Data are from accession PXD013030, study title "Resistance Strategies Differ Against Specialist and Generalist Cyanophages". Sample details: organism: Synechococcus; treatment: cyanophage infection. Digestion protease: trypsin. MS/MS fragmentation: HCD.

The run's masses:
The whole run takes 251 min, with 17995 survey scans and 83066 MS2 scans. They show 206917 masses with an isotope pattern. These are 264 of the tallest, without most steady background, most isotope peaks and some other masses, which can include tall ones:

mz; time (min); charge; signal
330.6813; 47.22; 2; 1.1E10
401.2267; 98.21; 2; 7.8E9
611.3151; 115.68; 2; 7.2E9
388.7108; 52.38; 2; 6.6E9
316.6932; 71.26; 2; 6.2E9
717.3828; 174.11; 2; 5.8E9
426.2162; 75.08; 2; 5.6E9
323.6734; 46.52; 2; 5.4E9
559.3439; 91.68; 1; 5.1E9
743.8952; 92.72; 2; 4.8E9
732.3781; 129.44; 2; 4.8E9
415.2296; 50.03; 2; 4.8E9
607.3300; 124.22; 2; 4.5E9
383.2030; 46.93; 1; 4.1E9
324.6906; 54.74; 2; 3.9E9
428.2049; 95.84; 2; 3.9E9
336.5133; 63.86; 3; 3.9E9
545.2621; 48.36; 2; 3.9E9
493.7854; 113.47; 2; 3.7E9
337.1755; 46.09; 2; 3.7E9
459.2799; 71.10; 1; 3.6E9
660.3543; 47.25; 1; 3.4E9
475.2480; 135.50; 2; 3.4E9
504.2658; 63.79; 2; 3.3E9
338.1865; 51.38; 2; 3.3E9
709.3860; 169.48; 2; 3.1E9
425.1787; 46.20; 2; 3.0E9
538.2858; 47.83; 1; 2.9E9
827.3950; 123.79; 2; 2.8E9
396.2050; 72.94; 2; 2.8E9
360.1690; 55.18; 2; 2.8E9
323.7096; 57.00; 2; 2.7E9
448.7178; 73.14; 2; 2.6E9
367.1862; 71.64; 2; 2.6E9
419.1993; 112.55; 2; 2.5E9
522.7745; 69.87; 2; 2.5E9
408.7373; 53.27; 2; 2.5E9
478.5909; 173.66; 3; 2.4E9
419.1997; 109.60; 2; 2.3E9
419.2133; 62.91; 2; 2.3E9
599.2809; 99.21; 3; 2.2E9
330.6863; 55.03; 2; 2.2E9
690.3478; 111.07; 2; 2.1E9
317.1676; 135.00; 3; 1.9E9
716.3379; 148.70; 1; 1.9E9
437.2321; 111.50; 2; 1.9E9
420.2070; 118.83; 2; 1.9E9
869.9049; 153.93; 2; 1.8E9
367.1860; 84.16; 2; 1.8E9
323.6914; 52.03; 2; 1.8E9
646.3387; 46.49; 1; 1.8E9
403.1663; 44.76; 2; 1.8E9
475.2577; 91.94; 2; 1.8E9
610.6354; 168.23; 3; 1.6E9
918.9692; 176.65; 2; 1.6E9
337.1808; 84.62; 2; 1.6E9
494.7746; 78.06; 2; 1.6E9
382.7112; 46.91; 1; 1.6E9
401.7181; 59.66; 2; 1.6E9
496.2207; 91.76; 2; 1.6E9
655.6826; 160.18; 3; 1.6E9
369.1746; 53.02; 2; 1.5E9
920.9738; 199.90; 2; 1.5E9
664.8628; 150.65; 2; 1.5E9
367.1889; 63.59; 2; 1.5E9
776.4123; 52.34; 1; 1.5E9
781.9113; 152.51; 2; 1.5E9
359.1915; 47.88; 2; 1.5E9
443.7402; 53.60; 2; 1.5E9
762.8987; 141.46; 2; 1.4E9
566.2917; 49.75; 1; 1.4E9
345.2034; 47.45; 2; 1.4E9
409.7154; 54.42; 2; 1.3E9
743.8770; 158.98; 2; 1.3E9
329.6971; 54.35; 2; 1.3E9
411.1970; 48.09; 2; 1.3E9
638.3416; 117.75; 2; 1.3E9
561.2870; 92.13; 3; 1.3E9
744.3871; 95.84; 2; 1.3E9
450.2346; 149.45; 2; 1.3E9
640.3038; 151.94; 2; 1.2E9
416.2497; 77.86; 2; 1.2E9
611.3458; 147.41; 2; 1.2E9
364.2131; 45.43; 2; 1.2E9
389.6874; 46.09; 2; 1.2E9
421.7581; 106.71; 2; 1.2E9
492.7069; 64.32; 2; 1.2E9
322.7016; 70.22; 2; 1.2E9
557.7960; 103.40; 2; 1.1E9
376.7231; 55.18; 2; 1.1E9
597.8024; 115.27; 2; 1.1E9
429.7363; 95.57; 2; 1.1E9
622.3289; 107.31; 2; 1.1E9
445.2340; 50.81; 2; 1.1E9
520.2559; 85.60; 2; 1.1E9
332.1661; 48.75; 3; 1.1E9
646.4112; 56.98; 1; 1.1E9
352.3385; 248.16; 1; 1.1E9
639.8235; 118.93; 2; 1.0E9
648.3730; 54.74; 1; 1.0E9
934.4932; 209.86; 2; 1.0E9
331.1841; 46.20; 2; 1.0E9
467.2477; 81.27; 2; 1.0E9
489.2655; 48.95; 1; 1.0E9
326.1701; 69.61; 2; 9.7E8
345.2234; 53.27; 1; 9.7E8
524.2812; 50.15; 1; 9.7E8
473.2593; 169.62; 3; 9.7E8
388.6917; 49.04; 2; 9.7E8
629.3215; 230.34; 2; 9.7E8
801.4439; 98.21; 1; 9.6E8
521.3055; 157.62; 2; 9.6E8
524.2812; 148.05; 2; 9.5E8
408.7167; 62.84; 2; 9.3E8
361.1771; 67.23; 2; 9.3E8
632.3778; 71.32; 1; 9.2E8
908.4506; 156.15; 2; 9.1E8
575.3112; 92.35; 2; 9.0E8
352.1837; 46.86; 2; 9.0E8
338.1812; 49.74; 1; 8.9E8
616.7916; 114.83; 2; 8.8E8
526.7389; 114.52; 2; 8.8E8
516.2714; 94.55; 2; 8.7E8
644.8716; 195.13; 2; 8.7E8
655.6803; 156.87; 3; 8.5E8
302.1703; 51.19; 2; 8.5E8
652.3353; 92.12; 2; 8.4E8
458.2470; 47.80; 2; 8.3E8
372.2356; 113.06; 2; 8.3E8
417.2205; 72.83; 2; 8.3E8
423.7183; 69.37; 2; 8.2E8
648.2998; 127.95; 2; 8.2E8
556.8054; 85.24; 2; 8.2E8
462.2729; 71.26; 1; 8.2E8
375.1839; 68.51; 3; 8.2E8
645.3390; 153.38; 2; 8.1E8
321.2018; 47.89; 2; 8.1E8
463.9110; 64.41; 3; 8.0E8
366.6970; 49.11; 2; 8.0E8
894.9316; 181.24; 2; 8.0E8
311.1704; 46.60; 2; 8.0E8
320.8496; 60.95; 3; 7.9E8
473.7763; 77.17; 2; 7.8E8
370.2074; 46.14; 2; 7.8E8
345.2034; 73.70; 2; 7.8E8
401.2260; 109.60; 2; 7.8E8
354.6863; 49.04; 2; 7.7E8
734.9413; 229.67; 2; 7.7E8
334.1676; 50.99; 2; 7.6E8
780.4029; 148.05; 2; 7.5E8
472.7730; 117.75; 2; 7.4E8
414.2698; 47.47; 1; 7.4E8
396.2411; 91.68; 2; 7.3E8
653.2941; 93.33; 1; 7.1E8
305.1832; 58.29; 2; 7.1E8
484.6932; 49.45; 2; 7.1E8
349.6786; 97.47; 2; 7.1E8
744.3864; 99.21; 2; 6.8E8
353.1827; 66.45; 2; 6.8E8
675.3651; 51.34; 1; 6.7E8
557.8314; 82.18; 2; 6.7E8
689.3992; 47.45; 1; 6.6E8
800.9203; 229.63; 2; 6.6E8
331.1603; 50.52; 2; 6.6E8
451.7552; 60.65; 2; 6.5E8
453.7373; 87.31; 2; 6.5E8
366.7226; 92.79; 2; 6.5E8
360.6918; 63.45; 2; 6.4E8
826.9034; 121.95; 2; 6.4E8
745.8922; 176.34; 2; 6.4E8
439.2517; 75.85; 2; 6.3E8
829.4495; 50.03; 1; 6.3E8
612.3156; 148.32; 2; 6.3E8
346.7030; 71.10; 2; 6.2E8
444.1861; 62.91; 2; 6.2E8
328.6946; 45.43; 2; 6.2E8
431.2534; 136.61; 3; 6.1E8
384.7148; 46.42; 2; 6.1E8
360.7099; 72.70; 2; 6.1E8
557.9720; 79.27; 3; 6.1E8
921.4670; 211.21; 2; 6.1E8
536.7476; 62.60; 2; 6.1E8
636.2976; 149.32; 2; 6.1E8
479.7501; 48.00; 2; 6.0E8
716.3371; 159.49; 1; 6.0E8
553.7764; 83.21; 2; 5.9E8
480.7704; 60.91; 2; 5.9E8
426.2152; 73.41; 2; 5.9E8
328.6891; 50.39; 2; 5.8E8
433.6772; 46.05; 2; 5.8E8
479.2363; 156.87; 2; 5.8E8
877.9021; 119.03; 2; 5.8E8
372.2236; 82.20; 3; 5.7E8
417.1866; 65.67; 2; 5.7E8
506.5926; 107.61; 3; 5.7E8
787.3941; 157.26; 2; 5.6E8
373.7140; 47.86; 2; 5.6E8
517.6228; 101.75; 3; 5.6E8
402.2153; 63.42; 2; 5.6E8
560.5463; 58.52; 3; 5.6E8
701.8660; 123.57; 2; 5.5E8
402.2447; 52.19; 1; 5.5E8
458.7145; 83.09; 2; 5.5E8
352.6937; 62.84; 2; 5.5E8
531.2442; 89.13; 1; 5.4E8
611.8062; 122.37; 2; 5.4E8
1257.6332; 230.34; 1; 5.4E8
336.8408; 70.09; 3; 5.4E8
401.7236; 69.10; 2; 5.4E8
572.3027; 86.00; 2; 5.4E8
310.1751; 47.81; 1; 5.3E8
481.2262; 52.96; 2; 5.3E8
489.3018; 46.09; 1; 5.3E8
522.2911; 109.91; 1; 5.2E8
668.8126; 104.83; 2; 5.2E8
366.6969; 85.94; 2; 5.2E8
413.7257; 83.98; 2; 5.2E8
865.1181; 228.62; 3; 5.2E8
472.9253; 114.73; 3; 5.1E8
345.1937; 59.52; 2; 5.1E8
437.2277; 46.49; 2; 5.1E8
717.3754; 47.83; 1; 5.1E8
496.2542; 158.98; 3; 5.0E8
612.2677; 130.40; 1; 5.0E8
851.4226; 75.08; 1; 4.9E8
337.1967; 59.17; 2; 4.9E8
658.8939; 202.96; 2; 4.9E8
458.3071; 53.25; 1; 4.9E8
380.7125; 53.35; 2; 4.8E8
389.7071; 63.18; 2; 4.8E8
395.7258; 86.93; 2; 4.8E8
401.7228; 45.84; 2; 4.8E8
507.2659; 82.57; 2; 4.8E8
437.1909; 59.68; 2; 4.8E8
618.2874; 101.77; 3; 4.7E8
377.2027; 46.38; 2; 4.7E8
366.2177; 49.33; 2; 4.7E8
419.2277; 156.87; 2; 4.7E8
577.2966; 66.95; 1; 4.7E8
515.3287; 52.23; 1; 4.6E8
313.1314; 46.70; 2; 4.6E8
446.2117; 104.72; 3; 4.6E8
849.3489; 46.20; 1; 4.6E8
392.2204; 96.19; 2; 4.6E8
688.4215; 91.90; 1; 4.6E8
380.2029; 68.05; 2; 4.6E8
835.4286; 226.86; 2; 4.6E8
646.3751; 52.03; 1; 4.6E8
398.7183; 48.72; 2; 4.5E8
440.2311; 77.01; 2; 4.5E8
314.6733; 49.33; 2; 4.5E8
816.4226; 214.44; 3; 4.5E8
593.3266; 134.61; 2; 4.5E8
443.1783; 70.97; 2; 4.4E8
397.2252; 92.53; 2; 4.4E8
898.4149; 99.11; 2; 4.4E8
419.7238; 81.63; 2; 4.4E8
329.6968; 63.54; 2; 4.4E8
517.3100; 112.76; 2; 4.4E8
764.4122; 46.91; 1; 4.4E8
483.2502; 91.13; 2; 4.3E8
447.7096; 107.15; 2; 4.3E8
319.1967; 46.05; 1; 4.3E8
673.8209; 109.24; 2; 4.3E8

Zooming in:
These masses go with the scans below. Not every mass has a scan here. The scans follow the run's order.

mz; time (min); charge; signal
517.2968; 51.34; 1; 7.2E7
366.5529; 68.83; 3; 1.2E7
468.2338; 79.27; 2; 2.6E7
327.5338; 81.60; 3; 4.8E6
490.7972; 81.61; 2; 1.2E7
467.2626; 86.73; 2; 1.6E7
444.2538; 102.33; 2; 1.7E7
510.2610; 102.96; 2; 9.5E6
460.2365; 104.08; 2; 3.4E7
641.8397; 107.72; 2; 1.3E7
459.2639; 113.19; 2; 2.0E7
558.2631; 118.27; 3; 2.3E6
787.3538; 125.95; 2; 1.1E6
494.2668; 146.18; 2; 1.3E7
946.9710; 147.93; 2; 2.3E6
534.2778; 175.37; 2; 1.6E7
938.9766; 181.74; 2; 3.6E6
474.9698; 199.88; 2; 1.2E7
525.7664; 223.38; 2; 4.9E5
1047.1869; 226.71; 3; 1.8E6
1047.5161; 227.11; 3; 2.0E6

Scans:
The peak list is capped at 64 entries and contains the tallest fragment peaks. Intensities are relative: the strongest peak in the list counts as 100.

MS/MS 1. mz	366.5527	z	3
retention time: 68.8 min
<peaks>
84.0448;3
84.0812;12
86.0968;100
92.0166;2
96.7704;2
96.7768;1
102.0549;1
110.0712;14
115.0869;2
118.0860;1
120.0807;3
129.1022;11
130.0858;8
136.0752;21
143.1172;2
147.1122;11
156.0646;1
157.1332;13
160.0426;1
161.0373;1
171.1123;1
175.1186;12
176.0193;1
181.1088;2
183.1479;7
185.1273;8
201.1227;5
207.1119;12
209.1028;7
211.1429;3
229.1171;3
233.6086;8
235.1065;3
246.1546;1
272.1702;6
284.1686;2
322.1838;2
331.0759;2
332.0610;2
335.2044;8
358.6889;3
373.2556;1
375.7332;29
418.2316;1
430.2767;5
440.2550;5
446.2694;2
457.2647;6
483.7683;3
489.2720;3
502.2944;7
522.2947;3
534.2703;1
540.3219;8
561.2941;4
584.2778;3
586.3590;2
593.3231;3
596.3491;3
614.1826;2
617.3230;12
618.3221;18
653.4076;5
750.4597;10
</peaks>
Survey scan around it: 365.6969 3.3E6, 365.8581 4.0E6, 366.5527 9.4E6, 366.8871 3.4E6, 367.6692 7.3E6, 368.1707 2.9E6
Leading candidate: LAYPIAK(+57.02)HK
Confidence: more likely than not, 70%
Alternatives: -
Assignments:
84.0812 → imm K-17
86.0968 → imm L/I
110.0712 → imm H
129.1022 → y1-18
130.0858 → y1-17
136.0752 → imm Y
147.1122 → y1
157.1332 → a2
183.1479 → PI-28 internal
185.1273 → b2
207.1119 → AY-28 internal
211.1429 → PI internal
235.1065 → AY internal
284.1686 → y2
375.7332 → y6(2+)
457.2647 → y7(2+)
540.3219 → y4
653.4076 → y5
750.4597 → y6

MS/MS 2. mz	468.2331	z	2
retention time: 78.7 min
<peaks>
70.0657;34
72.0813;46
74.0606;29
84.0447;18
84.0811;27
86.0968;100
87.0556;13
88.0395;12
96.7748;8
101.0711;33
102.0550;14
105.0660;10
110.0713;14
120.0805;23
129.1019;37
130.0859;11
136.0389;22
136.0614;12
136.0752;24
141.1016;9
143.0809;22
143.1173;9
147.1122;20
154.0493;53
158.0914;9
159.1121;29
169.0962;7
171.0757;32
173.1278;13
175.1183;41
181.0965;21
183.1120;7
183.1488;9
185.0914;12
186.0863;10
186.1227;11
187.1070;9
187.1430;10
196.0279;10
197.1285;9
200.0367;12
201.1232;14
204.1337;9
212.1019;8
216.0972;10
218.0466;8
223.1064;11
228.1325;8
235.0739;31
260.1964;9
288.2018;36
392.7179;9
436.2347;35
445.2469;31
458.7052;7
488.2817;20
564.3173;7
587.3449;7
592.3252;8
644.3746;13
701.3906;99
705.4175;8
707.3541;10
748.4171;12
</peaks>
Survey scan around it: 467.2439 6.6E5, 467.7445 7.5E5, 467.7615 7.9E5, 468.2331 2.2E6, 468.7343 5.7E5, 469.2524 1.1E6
Leading candidate: SM(+15.99)GGVAELR
Confidence: almost certain, 99%
Alternatives: -
Assignments:
72.0813 → imm V
84.0447 → imm E-18
86.0968 → imm L/I
102.0550 → imm E
158.0914 → y1-17
171.0757 → b2-64
175.1183 → y1
228.1325 → GVA internal
235.0739 → b2
288.2018 → y2
436.2347 → precursor-64(2+)
488.2817 → y4
587.3449 → y5
644.3746 → y6
701.3906 → y7

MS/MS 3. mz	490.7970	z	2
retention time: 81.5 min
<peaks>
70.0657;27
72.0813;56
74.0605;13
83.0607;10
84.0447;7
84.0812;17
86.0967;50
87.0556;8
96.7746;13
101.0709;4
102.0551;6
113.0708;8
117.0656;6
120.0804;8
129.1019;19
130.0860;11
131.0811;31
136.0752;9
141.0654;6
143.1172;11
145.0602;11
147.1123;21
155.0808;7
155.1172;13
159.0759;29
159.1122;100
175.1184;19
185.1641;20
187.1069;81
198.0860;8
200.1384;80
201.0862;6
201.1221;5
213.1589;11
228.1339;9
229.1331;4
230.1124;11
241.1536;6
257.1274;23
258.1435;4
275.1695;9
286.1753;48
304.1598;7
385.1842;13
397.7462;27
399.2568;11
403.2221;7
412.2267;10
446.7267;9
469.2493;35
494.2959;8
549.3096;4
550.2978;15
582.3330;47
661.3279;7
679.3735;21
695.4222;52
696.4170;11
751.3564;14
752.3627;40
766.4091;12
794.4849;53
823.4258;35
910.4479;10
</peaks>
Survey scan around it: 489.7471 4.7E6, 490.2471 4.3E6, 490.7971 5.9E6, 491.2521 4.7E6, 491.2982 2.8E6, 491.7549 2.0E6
Leading candidate: SVVLLGHQK
Confidence: almost certain, 99%
Alternatives: -
Assignments:
72.0813 → imm V
84.0447 → imm Q-17
84.0812 → imm K-17
86.0967 → imm L/I
101.0709 → imm Q
129.1019 → y1-18
130.0860 → y1-17
147.1123 → y1
159.1122 → a2
185.1641 → VL-28 internal
187.1069 → b2
213.1589 → VL internal
258.1435 → y2-17
275.1695 → y2
286.1753 → b3
397.7462 → y7(2+)
399.2568 → b4
412.2267 → y3
469.2493 → y4
582.3330 → y5
695.4222 → y6
794.4849 → y7

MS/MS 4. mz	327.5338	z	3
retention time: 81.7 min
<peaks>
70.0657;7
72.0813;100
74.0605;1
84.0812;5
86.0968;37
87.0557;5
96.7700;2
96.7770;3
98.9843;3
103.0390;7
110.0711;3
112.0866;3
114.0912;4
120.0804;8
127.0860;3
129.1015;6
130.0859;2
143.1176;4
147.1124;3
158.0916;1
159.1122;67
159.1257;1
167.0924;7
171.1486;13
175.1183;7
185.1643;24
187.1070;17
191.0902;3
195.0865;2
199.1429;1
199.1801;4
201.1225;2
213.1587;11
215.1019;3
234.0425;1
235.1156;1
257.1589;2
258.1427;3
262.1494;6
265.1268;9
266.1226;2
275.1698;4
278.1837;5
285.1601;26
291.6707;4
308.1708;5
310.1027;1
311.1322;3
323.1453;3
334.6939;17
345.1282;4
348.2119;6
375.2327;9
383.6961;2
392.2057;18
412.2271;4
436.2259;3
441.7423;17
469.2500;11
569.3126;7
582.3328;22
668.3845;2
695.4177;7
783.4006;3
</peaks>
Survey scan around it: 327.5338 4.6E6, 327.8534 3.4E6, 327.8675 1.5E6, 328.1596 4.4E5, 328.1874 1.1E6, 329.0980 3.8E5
Same neutral mass as scan 3, at another charge and at about the same time. The peaks in common include scan 3's b2, y1, y2, y3, y4, y5 and y6.
Leading candidate: SVVLLGHQK
Confidence: almost certain, 99%
Alternatives: -
Assignments:
72.0813 → imm V
74.0605 → y1(2+)
84.0812 → imm K-17
86.0968 → imm L/I
110.0711 → imm H
129.1015 → y1-18
130.0859 → y1-17
147.1124 → y1
159.1122 → a2
167.0924 → GH-28 internal
171.1486 → VV-28 internal
185.1643 → VL-28 internal
187.1070 → b2
195.0865 → GH internal
199.1429 → VV internal
213.1587 → VL internal
257.1589 → y2-18
258.1427 → y2-17
266.1226 → HQ internal
275.1698 → y2
291.6707 → y5(2+)
308.1708 → LGH internal
323.1453 → GHQ internal
348.2119 → y6(2+)
412.2271 → y3
436.2259 → LGHQ internal
469.2500 → y4
582.3328 → y5
695.4177 → y6

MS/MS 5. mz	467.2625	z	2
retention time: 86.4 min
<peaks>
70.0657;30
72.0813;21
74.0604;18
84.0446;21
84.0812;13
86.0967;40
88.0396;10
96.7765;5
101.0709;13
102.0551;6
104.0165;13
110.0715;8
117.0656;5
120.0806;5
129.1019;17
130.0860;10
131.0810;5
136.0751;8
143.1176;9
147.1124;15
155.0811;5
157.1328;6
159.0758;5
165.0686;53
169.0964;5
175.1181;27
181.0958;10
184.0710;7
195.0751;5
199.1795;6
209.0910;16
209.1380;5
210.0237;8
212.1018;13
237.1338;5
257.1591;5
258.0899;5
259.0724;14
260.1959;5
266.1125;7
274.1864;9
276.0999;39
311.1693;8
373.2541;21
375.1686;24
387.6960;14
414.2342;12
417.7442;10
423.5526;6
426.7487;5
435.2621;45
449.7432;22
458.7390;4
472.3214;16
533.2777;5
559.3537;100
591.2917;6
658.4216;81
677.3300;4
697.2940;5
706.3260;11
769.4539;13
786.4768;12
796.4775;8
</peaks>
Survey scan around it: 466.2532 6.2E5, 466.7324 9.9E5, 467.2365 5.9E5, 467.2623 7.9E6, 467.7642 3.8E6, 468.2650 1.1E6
Leading candidate: M(+15.99)QVSVVVR
Confidence: almost certain, 99%
Alternatives: -
Assignments:
72.0813 → imm V
84.0446 → imm Q-17
101.0709 → imm Q
175.1181 → y1
212.1018 → b2-64
257.1591 → y2-17
258.0899 → b2-18
259.0724 → b2-17
274.1864 → y2
276.0999 → b2
311.1693 → b3-64
373.2541 → y3
375.1686 → b3
414.2342 → QVSV internal
435.2621 → precursor-64(2+)
472.3214 → y4
559.3537 → y5
658.4216 → y6
769.4539 → y7-17
786.4768 → y7

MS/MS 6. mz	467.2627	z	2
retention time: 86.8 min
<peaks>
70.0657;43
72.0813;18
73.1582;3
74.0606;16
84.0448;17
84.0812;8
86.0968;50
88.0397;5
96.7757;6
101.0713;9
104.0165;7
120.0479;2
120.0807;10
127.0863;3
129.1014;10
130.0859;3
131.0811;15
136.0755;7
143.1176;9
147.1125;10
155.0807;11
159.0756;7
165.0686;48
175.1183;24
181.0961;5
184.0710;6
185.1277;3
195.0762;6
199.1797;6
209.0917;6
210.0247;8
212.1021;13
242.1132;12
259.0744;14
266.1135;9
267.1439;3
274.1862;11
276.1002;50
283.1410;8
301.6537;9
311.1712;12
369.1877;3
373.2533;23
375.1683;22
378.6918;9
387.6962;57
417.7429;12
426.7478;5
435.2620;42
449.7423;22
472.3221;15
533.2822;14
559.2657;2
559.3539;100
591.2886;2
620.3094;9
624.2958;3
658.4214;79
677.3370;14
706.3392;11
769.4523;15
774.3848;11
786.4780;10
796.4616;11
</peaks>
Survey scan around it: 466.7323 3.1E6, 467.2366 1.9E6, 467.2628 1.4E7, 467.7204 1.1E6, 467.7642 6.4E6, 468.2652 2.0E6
Same precursor as scan 5 and at about the same time. The peaks in common include that scan's b3, y1, y2, y3, y4, y5, y6 and y7.
Leading candidate: M(+15.99)QVSVVVR
Confidence: almost certain, 99%
Alternatives: -
Assignments:
72.0813 → imm V
84.0448 → imm Q-17
101.0713 → imm Q
120.0479 → a1
175.1183 → y1
212.1021 → b2-64
259.0744 → b2-17
274.1862 → y2
276.1002 → b2
311.1712 → b3-64
373.2533 → y3
375.1683 → b3
435.2620 → precursor-64(2+)
472.3221 → y4
559.3539 → y5
658.4214 → y6
769.4523 → y7-17
786.4780 → y7

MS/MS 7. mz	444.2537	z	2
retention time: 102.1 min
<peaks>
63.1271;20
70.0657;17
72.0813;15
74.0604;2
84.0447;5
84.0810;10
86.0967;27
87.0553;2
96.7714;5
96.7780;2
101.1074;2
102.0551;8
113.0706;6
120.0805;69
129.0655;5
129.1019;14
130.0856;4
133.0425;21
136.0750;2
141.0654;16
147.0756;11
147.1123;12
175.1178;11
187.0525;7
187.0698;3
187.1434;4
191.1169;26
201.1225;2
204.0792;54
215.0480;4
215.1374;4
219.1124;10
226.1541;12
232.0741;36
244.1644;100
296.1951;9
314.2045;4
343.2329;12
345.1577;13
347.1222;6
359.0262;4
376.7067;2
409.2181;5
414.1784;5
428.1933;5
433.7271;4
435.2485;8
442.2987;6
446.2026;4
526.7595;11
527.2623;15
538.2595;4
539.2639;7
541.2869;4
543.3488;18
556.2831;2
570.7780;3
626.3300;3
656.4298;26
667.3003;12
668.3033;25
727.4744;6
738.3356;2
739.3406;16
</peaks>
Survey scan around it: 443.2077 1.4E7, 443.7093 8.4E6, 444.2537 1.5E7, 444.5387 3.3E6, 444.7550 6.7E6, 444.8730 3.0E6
Leading candidate: C(+57.02)ALTVVPK
Confidence: almost certain, 99%
Alternatives: -
Assignments:
70.0657 → imm P
72.0813 → imm V
74.0604 → imm T
84.0810 → imm K-17
86.0967 → imm L/I
101.1074 → imm K
129.1019 → y1-18
130.0856 → y1-17
133.0425 → a1
147.1123 → y1
187.1434 → LT-28 internal
201.1225 → TV internal
204.0792 → a2
215.1374 → LT internal
226.1541 → y2-18
232.0741 → b2
244.1644 → y2
296.1951 → VVP internal
314.2045 → LTV internal
343.2329 → y3
345.1577 → b3
428.1933 → b4-18
435.2485 → precursor-18(2+)
442.2987 → y4
446.2026 → b4
527.2623 → b5-18
543.3488 → y5
626.3300 → b6-18
656.4298 → y6
727.4744 → y7
Looks chimeric with: FAEESFR [z=2] - y1 175.1178, b2 219.1124, y3 409.2181, y4 538.2595, y5 667.3003, y6 738.3356

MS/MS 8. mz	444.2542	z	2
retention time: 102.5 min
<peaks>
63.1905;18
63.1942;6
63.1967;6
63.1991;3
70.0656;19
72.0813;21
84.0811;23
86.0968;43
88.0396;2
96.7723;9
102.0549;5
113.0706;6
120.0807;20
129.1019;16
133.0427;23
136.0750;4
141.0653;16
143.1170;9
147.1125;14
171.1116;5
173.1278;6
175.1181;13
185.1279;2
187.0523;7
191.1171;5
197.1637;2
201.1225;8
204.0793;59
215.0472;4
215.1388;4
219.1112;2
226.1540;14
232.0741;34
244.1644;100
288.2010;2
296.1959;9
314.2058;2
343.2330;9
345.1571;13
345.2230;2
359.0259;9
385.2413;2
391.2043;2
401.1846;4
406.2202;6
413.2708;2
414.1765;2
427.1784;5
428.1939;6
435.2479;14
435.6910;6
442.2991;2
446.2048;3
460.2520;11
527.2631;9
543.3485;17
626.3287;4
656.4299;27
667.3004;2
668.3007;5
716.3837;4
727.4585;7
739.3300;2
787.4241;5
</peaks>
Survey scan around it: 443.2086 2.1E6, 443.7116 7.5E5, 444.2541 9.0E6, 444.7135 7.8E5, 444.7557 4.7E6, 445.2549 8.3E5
Same precursor as scan 7 and at about the same time. Shared peaks include that scan's b3, b4, y1, y2, y3, y4, y5 and y6.
Leading candidate: C(+57.02)ALTVVPK
Confidence: almost certain, 99%
Alternatives: -
Assignments:
70.0656 → imm P
72.0813 → imm V
84.0811 → imm K-17
86.0968 → imm L/I
129.1019 → y1-18
133.0427 → a1
147.1125 → y1
173.1278 → TV-28 internal
185.1279 → AL internal
201.1225 → TV internal
204.0793 → a2
215.1388 → LT internal
226.1540 → y2-18
232.0741 → b2
244.1644 → y2
296.1959 → VVP internal
314.2058 → LTV internal
343.2330 → y3
345.1571 → b3
385.2413 → ALTV internal
413.2708 → LTVV internal
428.1939 → b4-18
435.2479 → precursor-18(2+)
442.2991 → y4
446.2048 → b4
527.2631 → b5-18
543.3485 → y5
626.3287 → b6-18
656.4299 → y6

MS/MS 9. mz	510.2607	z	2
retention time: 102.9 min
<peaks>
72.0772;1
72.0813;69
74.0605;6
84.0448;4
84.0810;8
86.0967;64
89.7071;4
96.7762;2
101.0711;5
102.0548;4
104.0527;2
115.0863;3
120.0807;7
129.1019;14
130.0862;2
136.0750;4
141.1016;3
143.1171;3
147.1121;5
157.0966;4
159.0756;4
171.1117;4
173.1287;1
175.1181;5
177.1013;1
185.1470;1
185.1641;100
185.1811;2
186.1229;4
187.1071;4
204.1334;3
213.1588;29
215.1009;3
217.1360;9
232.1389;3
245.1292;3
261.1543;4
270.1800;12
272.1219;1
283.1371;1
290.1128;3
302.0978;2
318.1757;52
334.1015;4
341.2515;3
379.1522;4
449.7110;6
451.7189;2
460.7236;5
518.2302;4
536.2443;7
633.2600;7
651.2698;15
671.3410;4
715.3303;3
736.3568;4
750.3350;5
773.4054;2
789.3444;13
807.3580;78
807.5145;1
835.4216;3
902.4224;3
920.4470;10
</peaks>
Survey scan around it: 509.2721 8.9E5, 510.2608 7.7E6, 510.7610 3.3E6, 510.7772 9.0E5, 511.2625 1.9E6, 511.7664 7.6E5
Leading candidate: VLGVDW(+31.99)GGGK
Confidence: highly likely, 90%
Alternatives: -
Assignments:
72.0813 → imm V
84.0810 → imm K-17
86.0967 → imm L/I
129.1019 → y1-18
130.0862 → y1-17
143.1171 → LG-28 internal
147.1121 → y1
157.0966 → GV internal
171.1117 → LG internal
185.1641 → a2
186.1229 → y2-18
187.1071 → y2-17
204.1334 → y2
213.1588 → b2
215.1009 → VD internal
261.1543 → y3
270.1800 → b3
272.1219 → GVD internal
318.1757 → y4
334.1015 → DW(+31.99) internal
451.7189 → y9-18(2+)
460.7236 → y9(2+)
536.2443 → y5
633.2600 → y6-18
651.2698 → y6
750.3350 → y7
789.3444 → y8-18
807.3580 → y8
920.4470 → y9

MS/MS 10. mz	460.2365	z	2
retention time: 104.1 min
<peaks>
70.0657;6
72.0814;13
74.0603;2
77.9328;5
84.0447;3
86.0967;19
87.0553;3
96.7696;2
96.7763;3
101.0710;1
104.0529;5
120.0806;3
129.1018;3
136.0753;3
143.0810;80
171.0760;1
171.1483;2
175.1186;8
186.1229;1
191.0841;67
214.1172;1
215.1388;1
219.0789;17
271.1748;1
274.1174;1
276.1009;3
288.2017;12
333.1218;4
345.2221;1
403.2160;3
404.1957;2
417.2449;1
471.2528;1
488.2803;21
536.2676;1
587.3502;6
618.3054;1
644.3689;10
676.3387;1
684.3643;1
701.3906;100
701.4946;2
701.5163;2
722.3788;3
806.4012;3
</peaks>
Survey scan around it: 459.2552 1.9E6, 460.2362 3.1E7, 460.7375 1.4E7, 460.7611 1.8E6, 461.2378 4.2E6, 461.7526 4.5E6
Against scan 2, the neutral mass is about 15.99 Da lighter. Shared peaks include scan 2's y1, y2, y4, y5, y6 and y7. Moved by the same mass: that scan's b2 to 219.0789.
Leading candidate: SMGGVAELR
Confidence: almost certain, 99%
Alternatives: -
Assignments:
72.0814 → imm V
84.0447 → imm E-18
86.0967 → imm L/I
104.0529 → imm M
175.1186 → y1
191.0841 → a2
214.1172 → GGV internal
219.0789 → b2
271.1748 → y2-17
276.1009 → b3
288.2017 → y2
333.1218 → b4
417.2449 → y3
471.2528 → y4-17
488.2803 → y4
587.3502 → y5
644.3689 → y6
684.3643 → y7-17
701.3906 → y7

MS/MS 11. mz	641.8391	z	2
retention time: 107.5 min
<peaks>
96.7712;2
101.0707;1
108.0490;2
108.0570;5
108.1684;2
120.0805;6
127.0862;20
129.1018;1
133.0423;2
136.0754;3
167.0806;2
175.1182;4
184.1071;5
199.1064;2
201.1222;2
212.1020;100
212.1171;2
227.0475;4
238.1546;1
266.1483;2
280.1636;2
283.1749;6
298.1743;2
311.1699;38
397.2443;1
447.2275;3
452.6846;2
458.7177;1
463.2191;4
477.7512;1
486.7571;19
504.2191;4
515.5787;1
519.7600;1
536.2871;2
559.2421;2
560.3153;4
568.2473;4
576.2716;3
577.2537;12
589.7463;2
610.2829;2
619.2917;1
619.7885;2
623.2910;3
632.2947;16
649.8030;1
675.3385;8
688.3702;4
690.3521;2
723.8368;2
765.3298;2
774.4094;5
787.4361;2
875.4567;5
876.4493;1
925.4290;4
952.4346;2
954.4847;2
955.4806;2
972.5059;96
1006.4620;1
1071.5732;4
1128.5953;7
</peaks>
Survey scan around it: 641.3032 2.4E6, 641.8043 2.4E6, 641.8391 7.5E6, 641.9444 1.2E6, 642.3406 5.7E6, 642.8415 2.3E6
Leading candidate: none found

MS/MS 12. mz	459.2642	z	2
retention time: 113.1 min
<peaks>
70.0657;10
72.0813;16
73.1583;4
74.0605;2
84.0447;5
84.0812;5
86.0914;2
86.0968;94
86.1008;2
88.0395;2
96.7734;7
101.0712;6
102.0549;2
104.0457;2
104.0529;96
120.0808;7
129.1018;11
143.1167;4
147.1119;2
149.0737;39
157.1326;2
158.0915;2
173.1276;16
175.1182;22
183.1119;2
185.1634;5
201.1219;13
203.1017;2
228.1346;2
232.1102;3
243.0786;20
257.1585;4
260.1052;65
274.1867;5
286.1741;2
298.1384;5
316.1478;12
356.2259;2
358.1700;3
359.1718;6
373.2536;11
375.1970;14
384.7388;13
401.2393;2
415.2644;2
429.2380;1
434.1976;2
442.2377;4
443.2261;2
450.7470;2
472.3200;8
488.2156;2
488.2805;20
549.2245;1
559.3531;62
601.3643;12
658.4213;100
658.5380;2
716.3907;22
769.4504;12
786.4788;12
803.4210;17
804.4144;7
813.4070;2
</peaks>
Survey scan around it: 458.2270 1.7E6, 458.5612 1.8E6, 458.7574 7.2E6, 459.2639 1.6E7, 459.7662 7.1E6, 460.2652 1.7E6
Compared with scan 5, this peptide measures about 16.00 Da lighter. Shared peaks include scan 5's y1, y2, y3, y4, y5, y6 and y7. Shifted by that mass: scan 5's b2 to 260.1052, b3 to 359.1718.
Leading candidate: MQVSVVVR
Confidence: almost certain, 99%
Alternatives: -
Assignments:
72.0813 → imm V
84.0447 → imm Q-17
101.0712 → imm Q
104.0529 → imm M
158.0915 → y1-17
175.1182 → y1
228.1346 → QV internal
232.1102 → a2
243.0786 → b2-17
257.1585 → y2-17
260.1052 → b2
274.1867 → y2
286.1741 → VSV internal
356.2259 → y3-17
359.1718 → b3
373.2536 → y3
384.7388 → y7-18(2+)
450.7470 → precursor-17(2+)
472.3200 → y4
559.3531 → y5
658.4213 → y6
769.4504 → y7-17
786.4788 → y7

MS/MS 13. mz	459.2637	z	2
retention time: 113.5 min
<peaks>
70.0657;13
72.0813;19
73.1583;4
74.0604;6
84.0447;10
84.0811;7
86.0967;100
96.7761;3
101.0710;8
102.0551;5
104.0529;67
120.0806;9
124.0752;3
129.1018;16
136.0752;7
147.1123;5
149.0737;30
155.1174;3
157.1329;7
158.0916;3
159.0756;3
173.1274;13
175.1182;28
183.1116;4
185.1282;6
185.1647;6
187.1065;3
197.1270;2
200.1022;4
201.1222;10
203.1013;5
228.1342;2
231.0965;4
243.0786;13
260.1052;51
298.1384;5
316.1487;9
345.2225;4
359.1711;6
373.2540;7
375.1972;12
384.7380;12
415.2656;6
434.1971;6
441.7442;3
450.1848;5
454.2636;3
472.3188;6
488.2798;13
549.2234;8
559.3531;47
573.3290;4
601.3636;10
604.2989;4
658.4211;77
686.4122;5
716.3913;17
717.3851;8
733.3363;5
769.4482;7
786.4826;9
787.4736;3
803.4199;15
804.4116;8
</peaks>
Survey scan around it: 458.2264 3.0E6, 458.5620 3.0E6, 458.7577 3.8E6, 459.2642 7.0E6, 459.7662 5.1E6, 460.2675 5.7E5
Same precursor as scan 12 and at about the same time. Recurring here: that scan's b2, b3, y1, y3, y4, y5, y6 and y7.
Leading candidate: MQVSVVVR
Confidence: almost certain, 99%
Alternatives: -
Assignments:
72.0813 → imm V
84.0447 → imm Q-17
101.0710 → imm Q
104.0529 → imm M
158.0916 → y1-17
175.1182 → y1
187.1065 → VS internal
228.1342 → QV internal
243.0786 → b2-17
260.1052 → b2
359.1711 → b3
373.2540 → y3
384.7380 → y7-18(2+)
472.3188 → y4
559.3531 → y5
658.4211 → y6
769.4482 → y7-17
786.4826 → y7

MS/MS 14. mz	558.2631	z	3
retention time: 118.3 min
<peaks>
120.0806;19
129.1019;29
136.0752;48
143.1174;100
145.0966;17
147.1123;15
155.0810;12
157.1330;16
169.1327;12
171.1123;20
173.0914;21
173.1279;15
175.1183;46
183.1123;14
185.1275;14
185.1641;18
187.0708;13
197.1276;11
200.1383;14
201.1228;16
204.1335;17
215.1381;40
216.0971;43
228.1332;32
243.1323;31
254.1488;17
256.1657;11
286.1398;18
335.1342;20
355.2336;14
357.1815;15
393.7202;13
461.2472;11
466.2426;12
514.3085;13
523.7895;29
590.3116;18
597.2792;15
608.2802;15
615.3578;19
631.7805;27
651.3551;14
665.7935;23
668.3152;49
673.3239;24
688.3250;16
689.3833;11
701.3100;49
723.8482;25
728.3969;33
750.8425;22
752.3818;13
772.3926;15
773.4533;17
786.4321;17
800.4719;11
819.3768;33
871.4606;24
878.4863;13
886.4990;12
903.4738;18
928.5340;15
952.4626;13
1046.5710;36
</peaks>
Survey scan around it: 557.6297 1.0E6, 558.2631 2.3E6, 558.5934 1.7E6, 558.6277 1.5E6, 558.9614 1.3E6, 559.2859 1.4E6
Leading candidate: ATVADATSHPNWSMGK
Confidence: highly likely, 90%
Alternatives: -
Assignments:
129.1019 → y1-18
145.0966 → a2
147.1123 → y1
155.0810 → b2-18
173.0914 → b2
204.1335 → y2
254.1488 → b3-18
608.2802 → y5
665.7935 → y12(2+)
701.3100 → y13(2+)
750.8425 → y14(2+)
819.3768 → y7

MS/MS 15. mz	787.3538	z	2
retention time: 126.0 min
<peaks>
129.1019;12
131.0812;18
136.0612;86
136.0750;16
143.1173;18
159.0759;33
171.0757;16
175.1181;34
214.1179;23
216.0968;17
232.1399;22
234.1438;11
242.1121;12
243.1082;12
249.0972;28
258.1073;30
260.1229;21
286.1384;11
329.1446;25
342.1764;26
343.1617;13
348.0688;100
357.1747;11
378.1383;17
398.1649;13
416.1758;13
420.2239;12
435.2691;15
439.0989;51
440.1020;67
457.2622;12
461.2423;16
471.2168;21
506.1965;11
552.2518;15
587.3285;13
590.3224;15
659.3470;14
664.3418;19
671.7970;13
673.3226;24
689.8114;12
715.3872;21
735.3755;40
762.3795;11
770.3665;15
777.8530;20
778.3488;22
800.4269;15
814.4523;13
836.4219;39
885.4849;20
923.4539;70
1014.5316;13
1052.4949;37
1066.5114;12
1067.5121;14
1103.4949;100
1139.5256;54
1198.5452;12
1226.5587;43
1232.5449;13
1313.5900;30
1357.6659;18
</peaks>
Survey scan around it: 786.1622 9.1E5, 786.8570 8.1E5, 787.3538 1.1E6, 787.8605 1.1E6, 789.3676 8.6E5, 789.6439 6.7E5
Leading candidate: VNQEPDEGDGLWSK
Confidence: highly likely, 90%
Alternatives: -
Assignments:
129.1019 → y1-18
214.1179 → b2
234.1438 → y2
342.1764 → b3
420.2239 → y3
471.2168 → b4
552.2518 → y10(2+)
590.3224 → y5
671.7970 → y12-18(2+)
762.3795 → y7
778.3488 → precursor-18(2+)
1103.4949 → y10
1232.5449 → y11

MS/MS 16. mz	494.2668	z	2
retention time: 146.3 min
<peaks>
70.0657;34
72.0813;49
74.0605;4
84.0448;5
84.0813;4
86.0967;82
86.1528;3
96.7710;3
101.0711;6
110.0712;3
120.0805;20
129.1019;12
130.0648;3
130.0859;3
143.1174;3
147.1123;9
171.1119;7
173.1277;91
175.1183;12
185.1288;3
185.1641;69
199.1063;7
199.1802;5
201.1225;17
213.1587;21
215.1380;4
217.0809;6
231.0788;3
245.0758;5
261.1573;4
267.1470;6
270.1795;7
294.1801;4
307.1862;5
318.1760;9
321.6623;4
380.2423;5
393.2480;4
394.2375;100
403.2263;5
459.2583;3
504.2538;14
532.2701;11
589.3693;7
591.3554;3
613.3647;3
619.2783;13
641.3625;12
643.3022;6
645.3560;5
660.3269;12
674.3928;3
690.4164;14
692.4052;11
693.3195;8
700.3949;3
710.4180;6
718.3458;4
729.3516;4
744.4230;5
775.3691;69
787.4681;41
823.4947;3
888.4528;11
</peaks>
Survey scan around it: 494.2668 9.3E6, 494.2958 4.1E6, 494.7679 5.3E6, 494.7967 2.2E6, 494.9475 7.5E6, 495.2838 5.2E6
Against scan 9, this peptide measures about 31.99 Da lighter. Recurring here: scan 9's b2, b3, y1, y3 and y4. Moved by the same mass: that scan's y5 to 504.2538, y6 to 619.2783, y7 to 718.3458, y8 to 775.3691, y9 to 888.4528.
Leading candidate: VLGVDWGGGK
Confidence: almost certain, 99%
Alternatives: -
Assignments:
72.0813 → imm V
84.0813 → imm K-17
86.0967 → imm L/I
129.1019 → y1-18
130.0859 → y1-17
147.1123 → y1
185.1641 → a2
213.1587 → b2
261.1573 → y3
270.1795 → b3
318.1760 → y4
504.2538 → y5
619.2783 → y6
718.3458 → y7
775.3691 → y8
888.4528 → y9

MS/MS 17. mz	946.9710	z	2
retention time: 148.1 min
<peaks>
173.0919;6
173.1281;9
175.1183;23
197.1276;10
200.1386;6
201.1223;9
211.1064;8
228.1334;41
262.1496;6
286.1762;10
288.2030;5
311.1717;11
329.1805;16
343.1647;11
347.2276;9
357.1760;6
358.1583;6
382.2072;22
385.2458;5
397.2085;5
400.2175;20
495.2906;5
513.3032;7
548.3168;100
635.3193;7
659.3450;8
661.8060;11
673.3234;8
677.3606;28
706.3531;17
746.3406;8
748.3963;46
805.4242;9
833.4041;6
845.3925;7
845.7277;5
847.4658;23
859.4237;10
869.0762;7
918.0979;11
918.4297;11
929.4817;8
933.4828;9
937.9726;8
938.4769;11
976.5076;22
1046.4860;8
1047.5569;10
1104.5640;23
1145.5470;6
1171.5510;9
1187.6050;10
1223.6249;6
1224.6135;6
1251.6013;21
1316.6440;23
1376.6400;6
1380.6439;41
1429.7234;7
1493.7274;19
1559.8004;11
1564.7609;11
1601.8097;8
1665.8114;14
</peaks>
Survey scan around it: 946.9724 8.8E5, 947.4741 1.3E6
Leading candidate: VQTAIEM(+15.99)QEVAEPYIR
Confidence: almost certain, 99%
Alternatives: -
Assignments:
173.0919 → TA internal
175.1183 → y1
200.1386 → a2
211.1064 → b2-17
228.1334 → b2
286.1762 → TAI internal
288.2030 → y2
311.1717 → b3-18
329.1805 → b3
357.1760 → QEV internal
382.2072 → b4-18
397.2085 → VAEP internal
400.2175 → b4
495.2906 → b5-18
513.3032 → b5
548.3168 → y4
659.3450 → y5-18
677.3606 → y5
748.3963 → y6
833.4041 → y14(2+)
847.4658 → y7
937.9726 → precursor-18(2+)
938.4769 → precursor-18(2+) iso1
976.5076 → y8
1046.4860 → b9
1104.5640 → y9
1145.5470 → b10
1187.6050 → y10-64
1251.6013 → y10
1316.6440 → y11-64
1380.6439 → y11
1429.7234 → y12-64
1493.7274 → y12
1564.7609 → y13
1601.8097 → y14-64
1665.8114 → y14

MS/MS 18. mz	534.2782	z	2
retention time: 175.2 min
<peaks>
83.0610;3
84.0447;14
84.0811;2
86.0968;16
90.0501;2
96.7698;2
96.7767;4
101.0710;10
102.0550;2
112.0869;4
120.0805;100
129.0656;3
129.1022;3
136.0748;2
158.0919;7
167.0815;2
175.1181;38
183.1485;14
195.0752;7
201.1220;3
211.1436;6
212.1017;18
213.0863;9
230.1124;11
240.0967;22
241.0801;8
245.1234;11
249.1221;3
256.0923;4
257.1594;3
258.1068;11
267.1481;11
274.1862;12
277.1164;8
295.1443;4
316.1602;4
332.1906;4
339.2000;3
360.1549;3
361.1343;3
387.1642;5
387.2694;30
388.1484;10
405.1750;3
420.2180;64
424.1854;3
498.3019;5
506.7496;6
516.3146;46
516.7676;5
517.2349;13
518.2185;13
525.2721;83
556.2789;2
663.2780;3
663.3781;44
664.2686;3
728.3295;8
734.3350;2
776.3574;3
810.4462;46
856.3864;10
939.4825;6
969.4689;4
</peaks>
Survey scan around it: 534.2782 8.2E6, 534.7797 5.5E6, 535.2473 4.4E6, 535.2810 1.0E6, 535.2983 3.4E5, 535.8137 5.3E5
Leading candidate: QEFFELVR
Confidence: almost certain, 99%
Alternatives: -
Assignments:
84.0447 → imm E-18
86.0968 → imm L/I
101.0710 → a1
102.0550 → imm E
112.0869 → imm R-17
120.0805 → imm F
158.0919 → y1-17
175.1181 → y1
230.1124 → a2
240.0967 → b2-18
241.0801 → b2-17
249.1221 → EF-28 internal
257.1594 → y2-17
258.1068 → b2
267.1481 → FF-28 internal
274.1862 → y2
277.1164 → EF internal
295.1443 → FF internal
332.1906 → y5(2+)
387.1642 → b3-18
387.2694 → y3
388.1484 → b3-17
405.1750 → b3
424.1854 → EFF internal
498.3019 → y4-18
516.3146 → y4
525.2721 → precursor-18(2+)
663.2780 → b5-18
663.3781 → y5
776.3574 → b6-18
810.4462 → y6
939.4825 → y7

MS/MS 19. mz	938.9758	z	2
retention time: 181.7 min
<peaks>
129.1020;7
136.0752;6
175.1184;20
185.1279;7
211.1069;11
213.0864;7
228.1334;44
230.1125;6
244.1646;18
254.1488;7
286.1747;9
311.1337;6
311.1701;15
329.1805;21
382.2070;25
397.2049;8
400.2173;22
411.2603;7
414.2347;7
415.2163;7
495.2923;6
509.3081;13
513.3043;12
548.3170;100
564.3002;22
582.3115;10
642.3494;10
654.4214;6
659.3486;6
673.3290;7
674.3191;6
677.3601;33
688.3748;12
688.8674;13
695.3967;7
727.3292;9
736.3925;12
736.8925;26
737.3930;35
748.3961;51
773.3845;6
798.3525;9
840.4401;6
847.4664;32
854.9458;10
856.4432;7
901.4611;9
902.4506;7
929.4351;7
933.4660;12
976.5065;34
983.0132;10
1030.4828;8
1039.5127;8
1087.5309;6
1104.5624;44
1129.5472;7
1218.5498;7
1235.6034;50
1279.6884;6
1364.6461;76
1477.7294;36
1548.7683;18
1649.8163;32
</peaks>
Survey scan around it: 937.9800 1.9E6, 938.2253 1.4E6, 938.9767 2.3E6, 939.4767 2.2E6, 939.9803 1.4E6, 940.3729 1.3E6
Compared with scan 17, this peptide measures about 15.99 Da lighter. Recurring here: that scan's b5, y1, y4, y5, y6, y7, y8 and y9. Shifted by that mass: that scan's b9 to 1030.4828, b10 to 1129.5472, y10 to 1235.6034, y11 to 1364.6461, y12 to 1477.7294.
Leading candidate: VQTAIEMQEVAEPYIR
Confidence: almost certain, 99%
Alternatives: -
Assignments:
136.0752 → imm Y
175.1184 → y1
185.1279 → AI internal
211.1069 → b2-17
228.1334 → b2
230.1125 → QT internal
286.1747 → TAI internal
311.1701 → b3-18
329.1805 → b3
382.2070 → b4-18
397.2049 → VAEP internal
400.2173 → b4
414.2347 → QTAI internal
415.2163 → TAIE internal
495.2923 → b5-18
513.3043 → b5
548.3170 → y4
642.3494 → b6
659.3486 → y5-18
674.3191 → y11-17(2+)
677.3601 → y5
748.3961 → y6
773.3845 → b7
847.4664 → y7
976.5065 → y8
1030.4828 → b9
1087.5309 → y9-17
1104.5624 → y9
1129.5472 → b10
1235.6034 → y10
1364.6461 → y11
1477.7294 → y12
1548.7683 → y13
1649.8163 → y14

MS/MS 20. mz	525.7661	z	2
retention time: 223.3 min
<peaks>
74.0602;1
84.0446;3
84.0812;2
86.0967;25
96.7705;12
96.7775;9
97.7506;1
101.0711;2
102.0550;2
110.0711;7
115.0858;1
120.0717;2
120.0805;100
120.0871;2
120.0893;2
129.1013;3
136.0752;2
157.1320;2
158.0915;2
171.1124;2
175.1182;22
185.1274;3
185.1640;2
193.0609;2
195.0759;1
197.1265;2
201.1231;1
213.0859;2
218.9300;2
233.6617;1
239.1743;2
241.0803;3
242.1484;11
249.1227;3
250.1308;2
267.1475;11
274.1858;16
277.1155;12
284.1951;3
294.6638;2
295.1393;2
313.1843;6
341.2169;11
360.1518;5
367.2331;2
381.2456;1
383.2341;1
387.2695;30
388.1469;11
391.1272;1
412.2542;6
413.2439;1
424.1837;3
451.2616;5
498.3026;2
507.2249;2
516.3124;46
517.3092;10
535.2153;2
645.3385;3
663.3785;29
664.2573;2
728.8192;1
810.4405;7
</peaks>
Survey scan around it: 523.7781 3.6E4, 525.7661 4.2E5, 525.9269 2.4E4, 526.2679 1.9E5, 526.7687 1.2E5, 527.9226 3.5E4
Compared with scan 18, the neutral mass is about 17.02 Da lighter. Recurring here: that scan's y1, y2, y3, y4, y5 and y6. Moved by the same mass: scan 18's b2 to 241.0803, b3 to 388.1469.
Leading candidate: (-17.03)-QEFFELVR
Confidence: almost certain, 99%
Alternatives: -
Assignments:
84.0446 → a1
86.0967 → imm L/I
101.0711 → imm Q
102.0550 → imm E
120.0805 → imm F
158.0915 → y1-17
175.1182 → y1
213.0859 → a2
241.0803 → b2
249.1227 → EF-28 internal
274.1858 → y2
277.1155 → EF internal
360.1518 → a3
387.2695 → y3
388.1469 → b3
424.1837 → EFF internal
498.3026 → y4-18
516.3124 → y4
535.2153 → b4
663.3785 → y5
664.2573 → b5
810.4405 → y6

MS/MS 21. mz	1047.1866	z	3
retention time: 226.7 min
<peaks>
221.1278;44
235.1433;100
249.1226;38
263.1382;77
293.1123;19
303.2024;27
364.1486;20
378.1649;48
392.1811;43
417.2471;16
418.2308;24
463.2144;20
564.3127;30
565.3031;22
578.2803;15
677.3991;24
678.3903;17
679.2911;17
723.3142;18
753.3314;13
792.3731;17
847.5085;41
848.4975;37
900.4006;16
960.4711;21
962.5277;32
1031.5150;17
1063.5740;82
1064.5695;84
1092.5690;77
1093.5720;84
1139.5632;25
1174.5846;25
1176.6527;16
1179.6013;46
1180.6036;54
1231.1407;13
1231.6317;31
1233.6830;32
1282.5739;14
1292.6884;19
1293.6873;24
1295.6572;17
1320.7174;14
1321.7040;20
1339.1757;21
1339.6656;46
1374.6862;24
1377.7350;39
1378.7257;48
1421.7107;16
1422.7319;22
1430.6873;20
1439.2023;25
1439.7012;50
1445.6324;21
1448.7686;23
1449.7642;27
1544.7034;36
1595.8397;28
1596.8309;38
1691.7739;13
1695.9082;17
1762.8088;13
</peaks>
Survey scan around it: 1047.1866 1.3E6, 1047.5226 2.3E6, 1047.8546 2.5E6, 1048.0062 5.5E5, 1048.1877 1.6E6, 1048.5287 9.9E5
Leading candidate: VYEASELAC(+57.02)GEHVVFAGSGITDGLLFNGVK
Confidence: almost certain, 99%
Alternatives: -
Assignments:
235.1433 → a2
263.1382 → b2
293.1123 → YE internal
303.2024 → y3
364.1486 → YEA internal
392.1811 → b3
417.2471 → y4
463.2144 → b4
564.3127 → y5
677.3991 → y6
679.2911 → b6
723.3142 → b13(2+)
792.3731 → b7
847.5085 → y8
962.5277 → y9
1063.5740 → y10
1064.5695 → y10 iso1
1174.5846 → y23(2+)
1176.6527 → y11
1231.1407 → y24(2+)
1231.6317 → y24(2+) iso1
1233.6830 → y12
1295.6572 → y25(2+)
1320.7174 → y13
1339.1757 → y26(2+)
1339.6656 → y26(2+) iso1
1374.6862 → y27(2+)
1377.7350 → y14
1430.6873 → y28-17(2+)
1439.2023 → y28(2+)
1439.7012 → y28(2+) iso1
1445.6324 → b13
1448.7686 → y15
1449.7642 → y15 iso1
1544.7034 → b14
1595.8397 → y16
1596.8309 → y16 iso1
1691.7739 → b15
1762.8088 → b16

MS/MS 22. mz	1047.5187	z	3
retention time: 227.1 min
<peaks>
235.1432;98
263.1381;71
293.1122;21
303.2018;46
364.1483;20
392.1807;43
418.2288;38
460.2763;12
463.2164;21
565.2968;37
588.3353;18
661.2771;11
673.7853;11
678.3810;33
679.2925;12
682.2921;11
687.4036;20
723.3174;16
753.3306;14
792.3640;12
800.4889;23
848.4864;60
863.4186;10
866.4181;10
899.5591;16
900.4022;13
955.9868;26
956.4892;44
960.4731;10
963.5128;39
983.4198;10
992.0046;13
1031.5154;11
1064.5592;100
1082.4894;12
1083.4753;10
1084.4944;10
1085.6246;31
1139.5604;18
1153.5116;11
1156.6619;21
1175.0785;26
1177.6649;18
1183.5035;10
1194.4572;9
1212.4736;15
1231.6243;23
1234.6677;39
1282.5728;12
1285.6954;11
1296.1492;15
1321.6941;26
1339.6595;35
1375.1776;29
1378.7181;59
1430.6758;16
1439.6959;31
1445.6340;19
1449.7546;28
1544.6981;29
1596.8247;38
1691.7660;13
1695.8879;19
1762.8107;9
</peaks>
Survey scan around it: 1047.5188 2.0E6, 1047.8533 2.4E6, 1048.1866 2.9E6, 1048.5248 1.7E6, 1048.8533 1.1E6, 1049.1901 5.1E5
Relative to scan 21, the neutral mass is about 1.00 Da heavier. Recurring here: that scan's b4, b6, b13, b13(2+), b14, b15, b16 and y3. Moved by the same mass: that scan's y5 to 565.2968, y6 to 678.3810, y8 to 848.4864, y9 to 963.5128, y10 to 1064.5592.
Leading candidate: VYEASELAC(+57.02)GEHVVFAGSGITDGLLFN(+0.98)GVK
Confidence: highly likely, 90%
Alternatives: -
Assignments:
235.1432 → a2
263.1381 → b2
293.1122 → YE internal
303.2018 → y3
364.1483 → YEA internal
392.1807 → b3
418.2288 → y4
463.2164 → b4
565.2968 → y5
661.2771 → b6-18
673.7853 → b12(2+)
678.3810 → y6
679.2925 → b6
723.3174 → b13(2+)
848.4864 → y8
863.4186 → b8
963.5128 → y9
1064.5592 → y10
1139.5604 → y22(2+)
1175.0785 → y23(2+)
1231.6243 → y24(2+)
1234.6677 → y12
1296.1492 → y25(2+)
1321.6941 → y13
1339.6595 → y26(2+)
1375.1776 → y27(2+)
1378.7181 → y14
1439.6959 → y28(2+)
1445.6340 → b13
1449.7546 → y15
1544.6981 → b14
1596.8247 → y16
1691.7660 → b15
1695.8879 → y17
1762.8107 → b16

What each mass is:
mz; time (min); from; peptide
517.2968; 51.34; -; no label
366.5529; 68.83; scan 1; LAYPIAK(+57.02)HK (uncertain)
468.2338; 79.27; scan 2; SM(+15.99)GGVAELR
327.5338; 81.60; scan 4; SVVLLGHQK
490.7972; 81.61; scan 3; SVVLLGHQK
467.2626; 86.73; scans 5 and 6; M(+15.99)QVSVVVR
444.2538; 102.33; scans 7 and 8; C(+57.02)ALTVVPK
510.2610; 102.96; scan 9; VLGVDW(+31.99)GGGK
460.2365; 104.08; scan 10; SMGGVAELR
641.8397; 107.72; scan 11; no label
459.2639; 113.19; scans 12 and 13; MQVSVVVR
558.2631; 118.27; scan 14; ATVADATSHPNWSMGK
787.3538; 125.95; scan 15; VNQEPDEGDGLWSK
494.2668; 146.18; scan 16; VLGVDWGGGK
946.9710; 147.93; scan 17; VQTAIEM(+15.99)QEVAEPYIR
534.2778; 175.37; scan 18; QEFFELVR
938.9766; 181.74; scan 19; VQTAIEMQEVAEPYIR
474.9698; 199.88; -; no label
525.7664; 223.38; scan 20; (-17.03)-QEFFELVR
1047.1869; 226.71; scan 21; VYEASELAC(+57.02)GEHVVFAGSGITDGLLFNGVK
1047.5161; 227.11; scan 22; VYEASELAC(+57.02)GEHVVFAGSGITDGLLFN(+0.98)GVK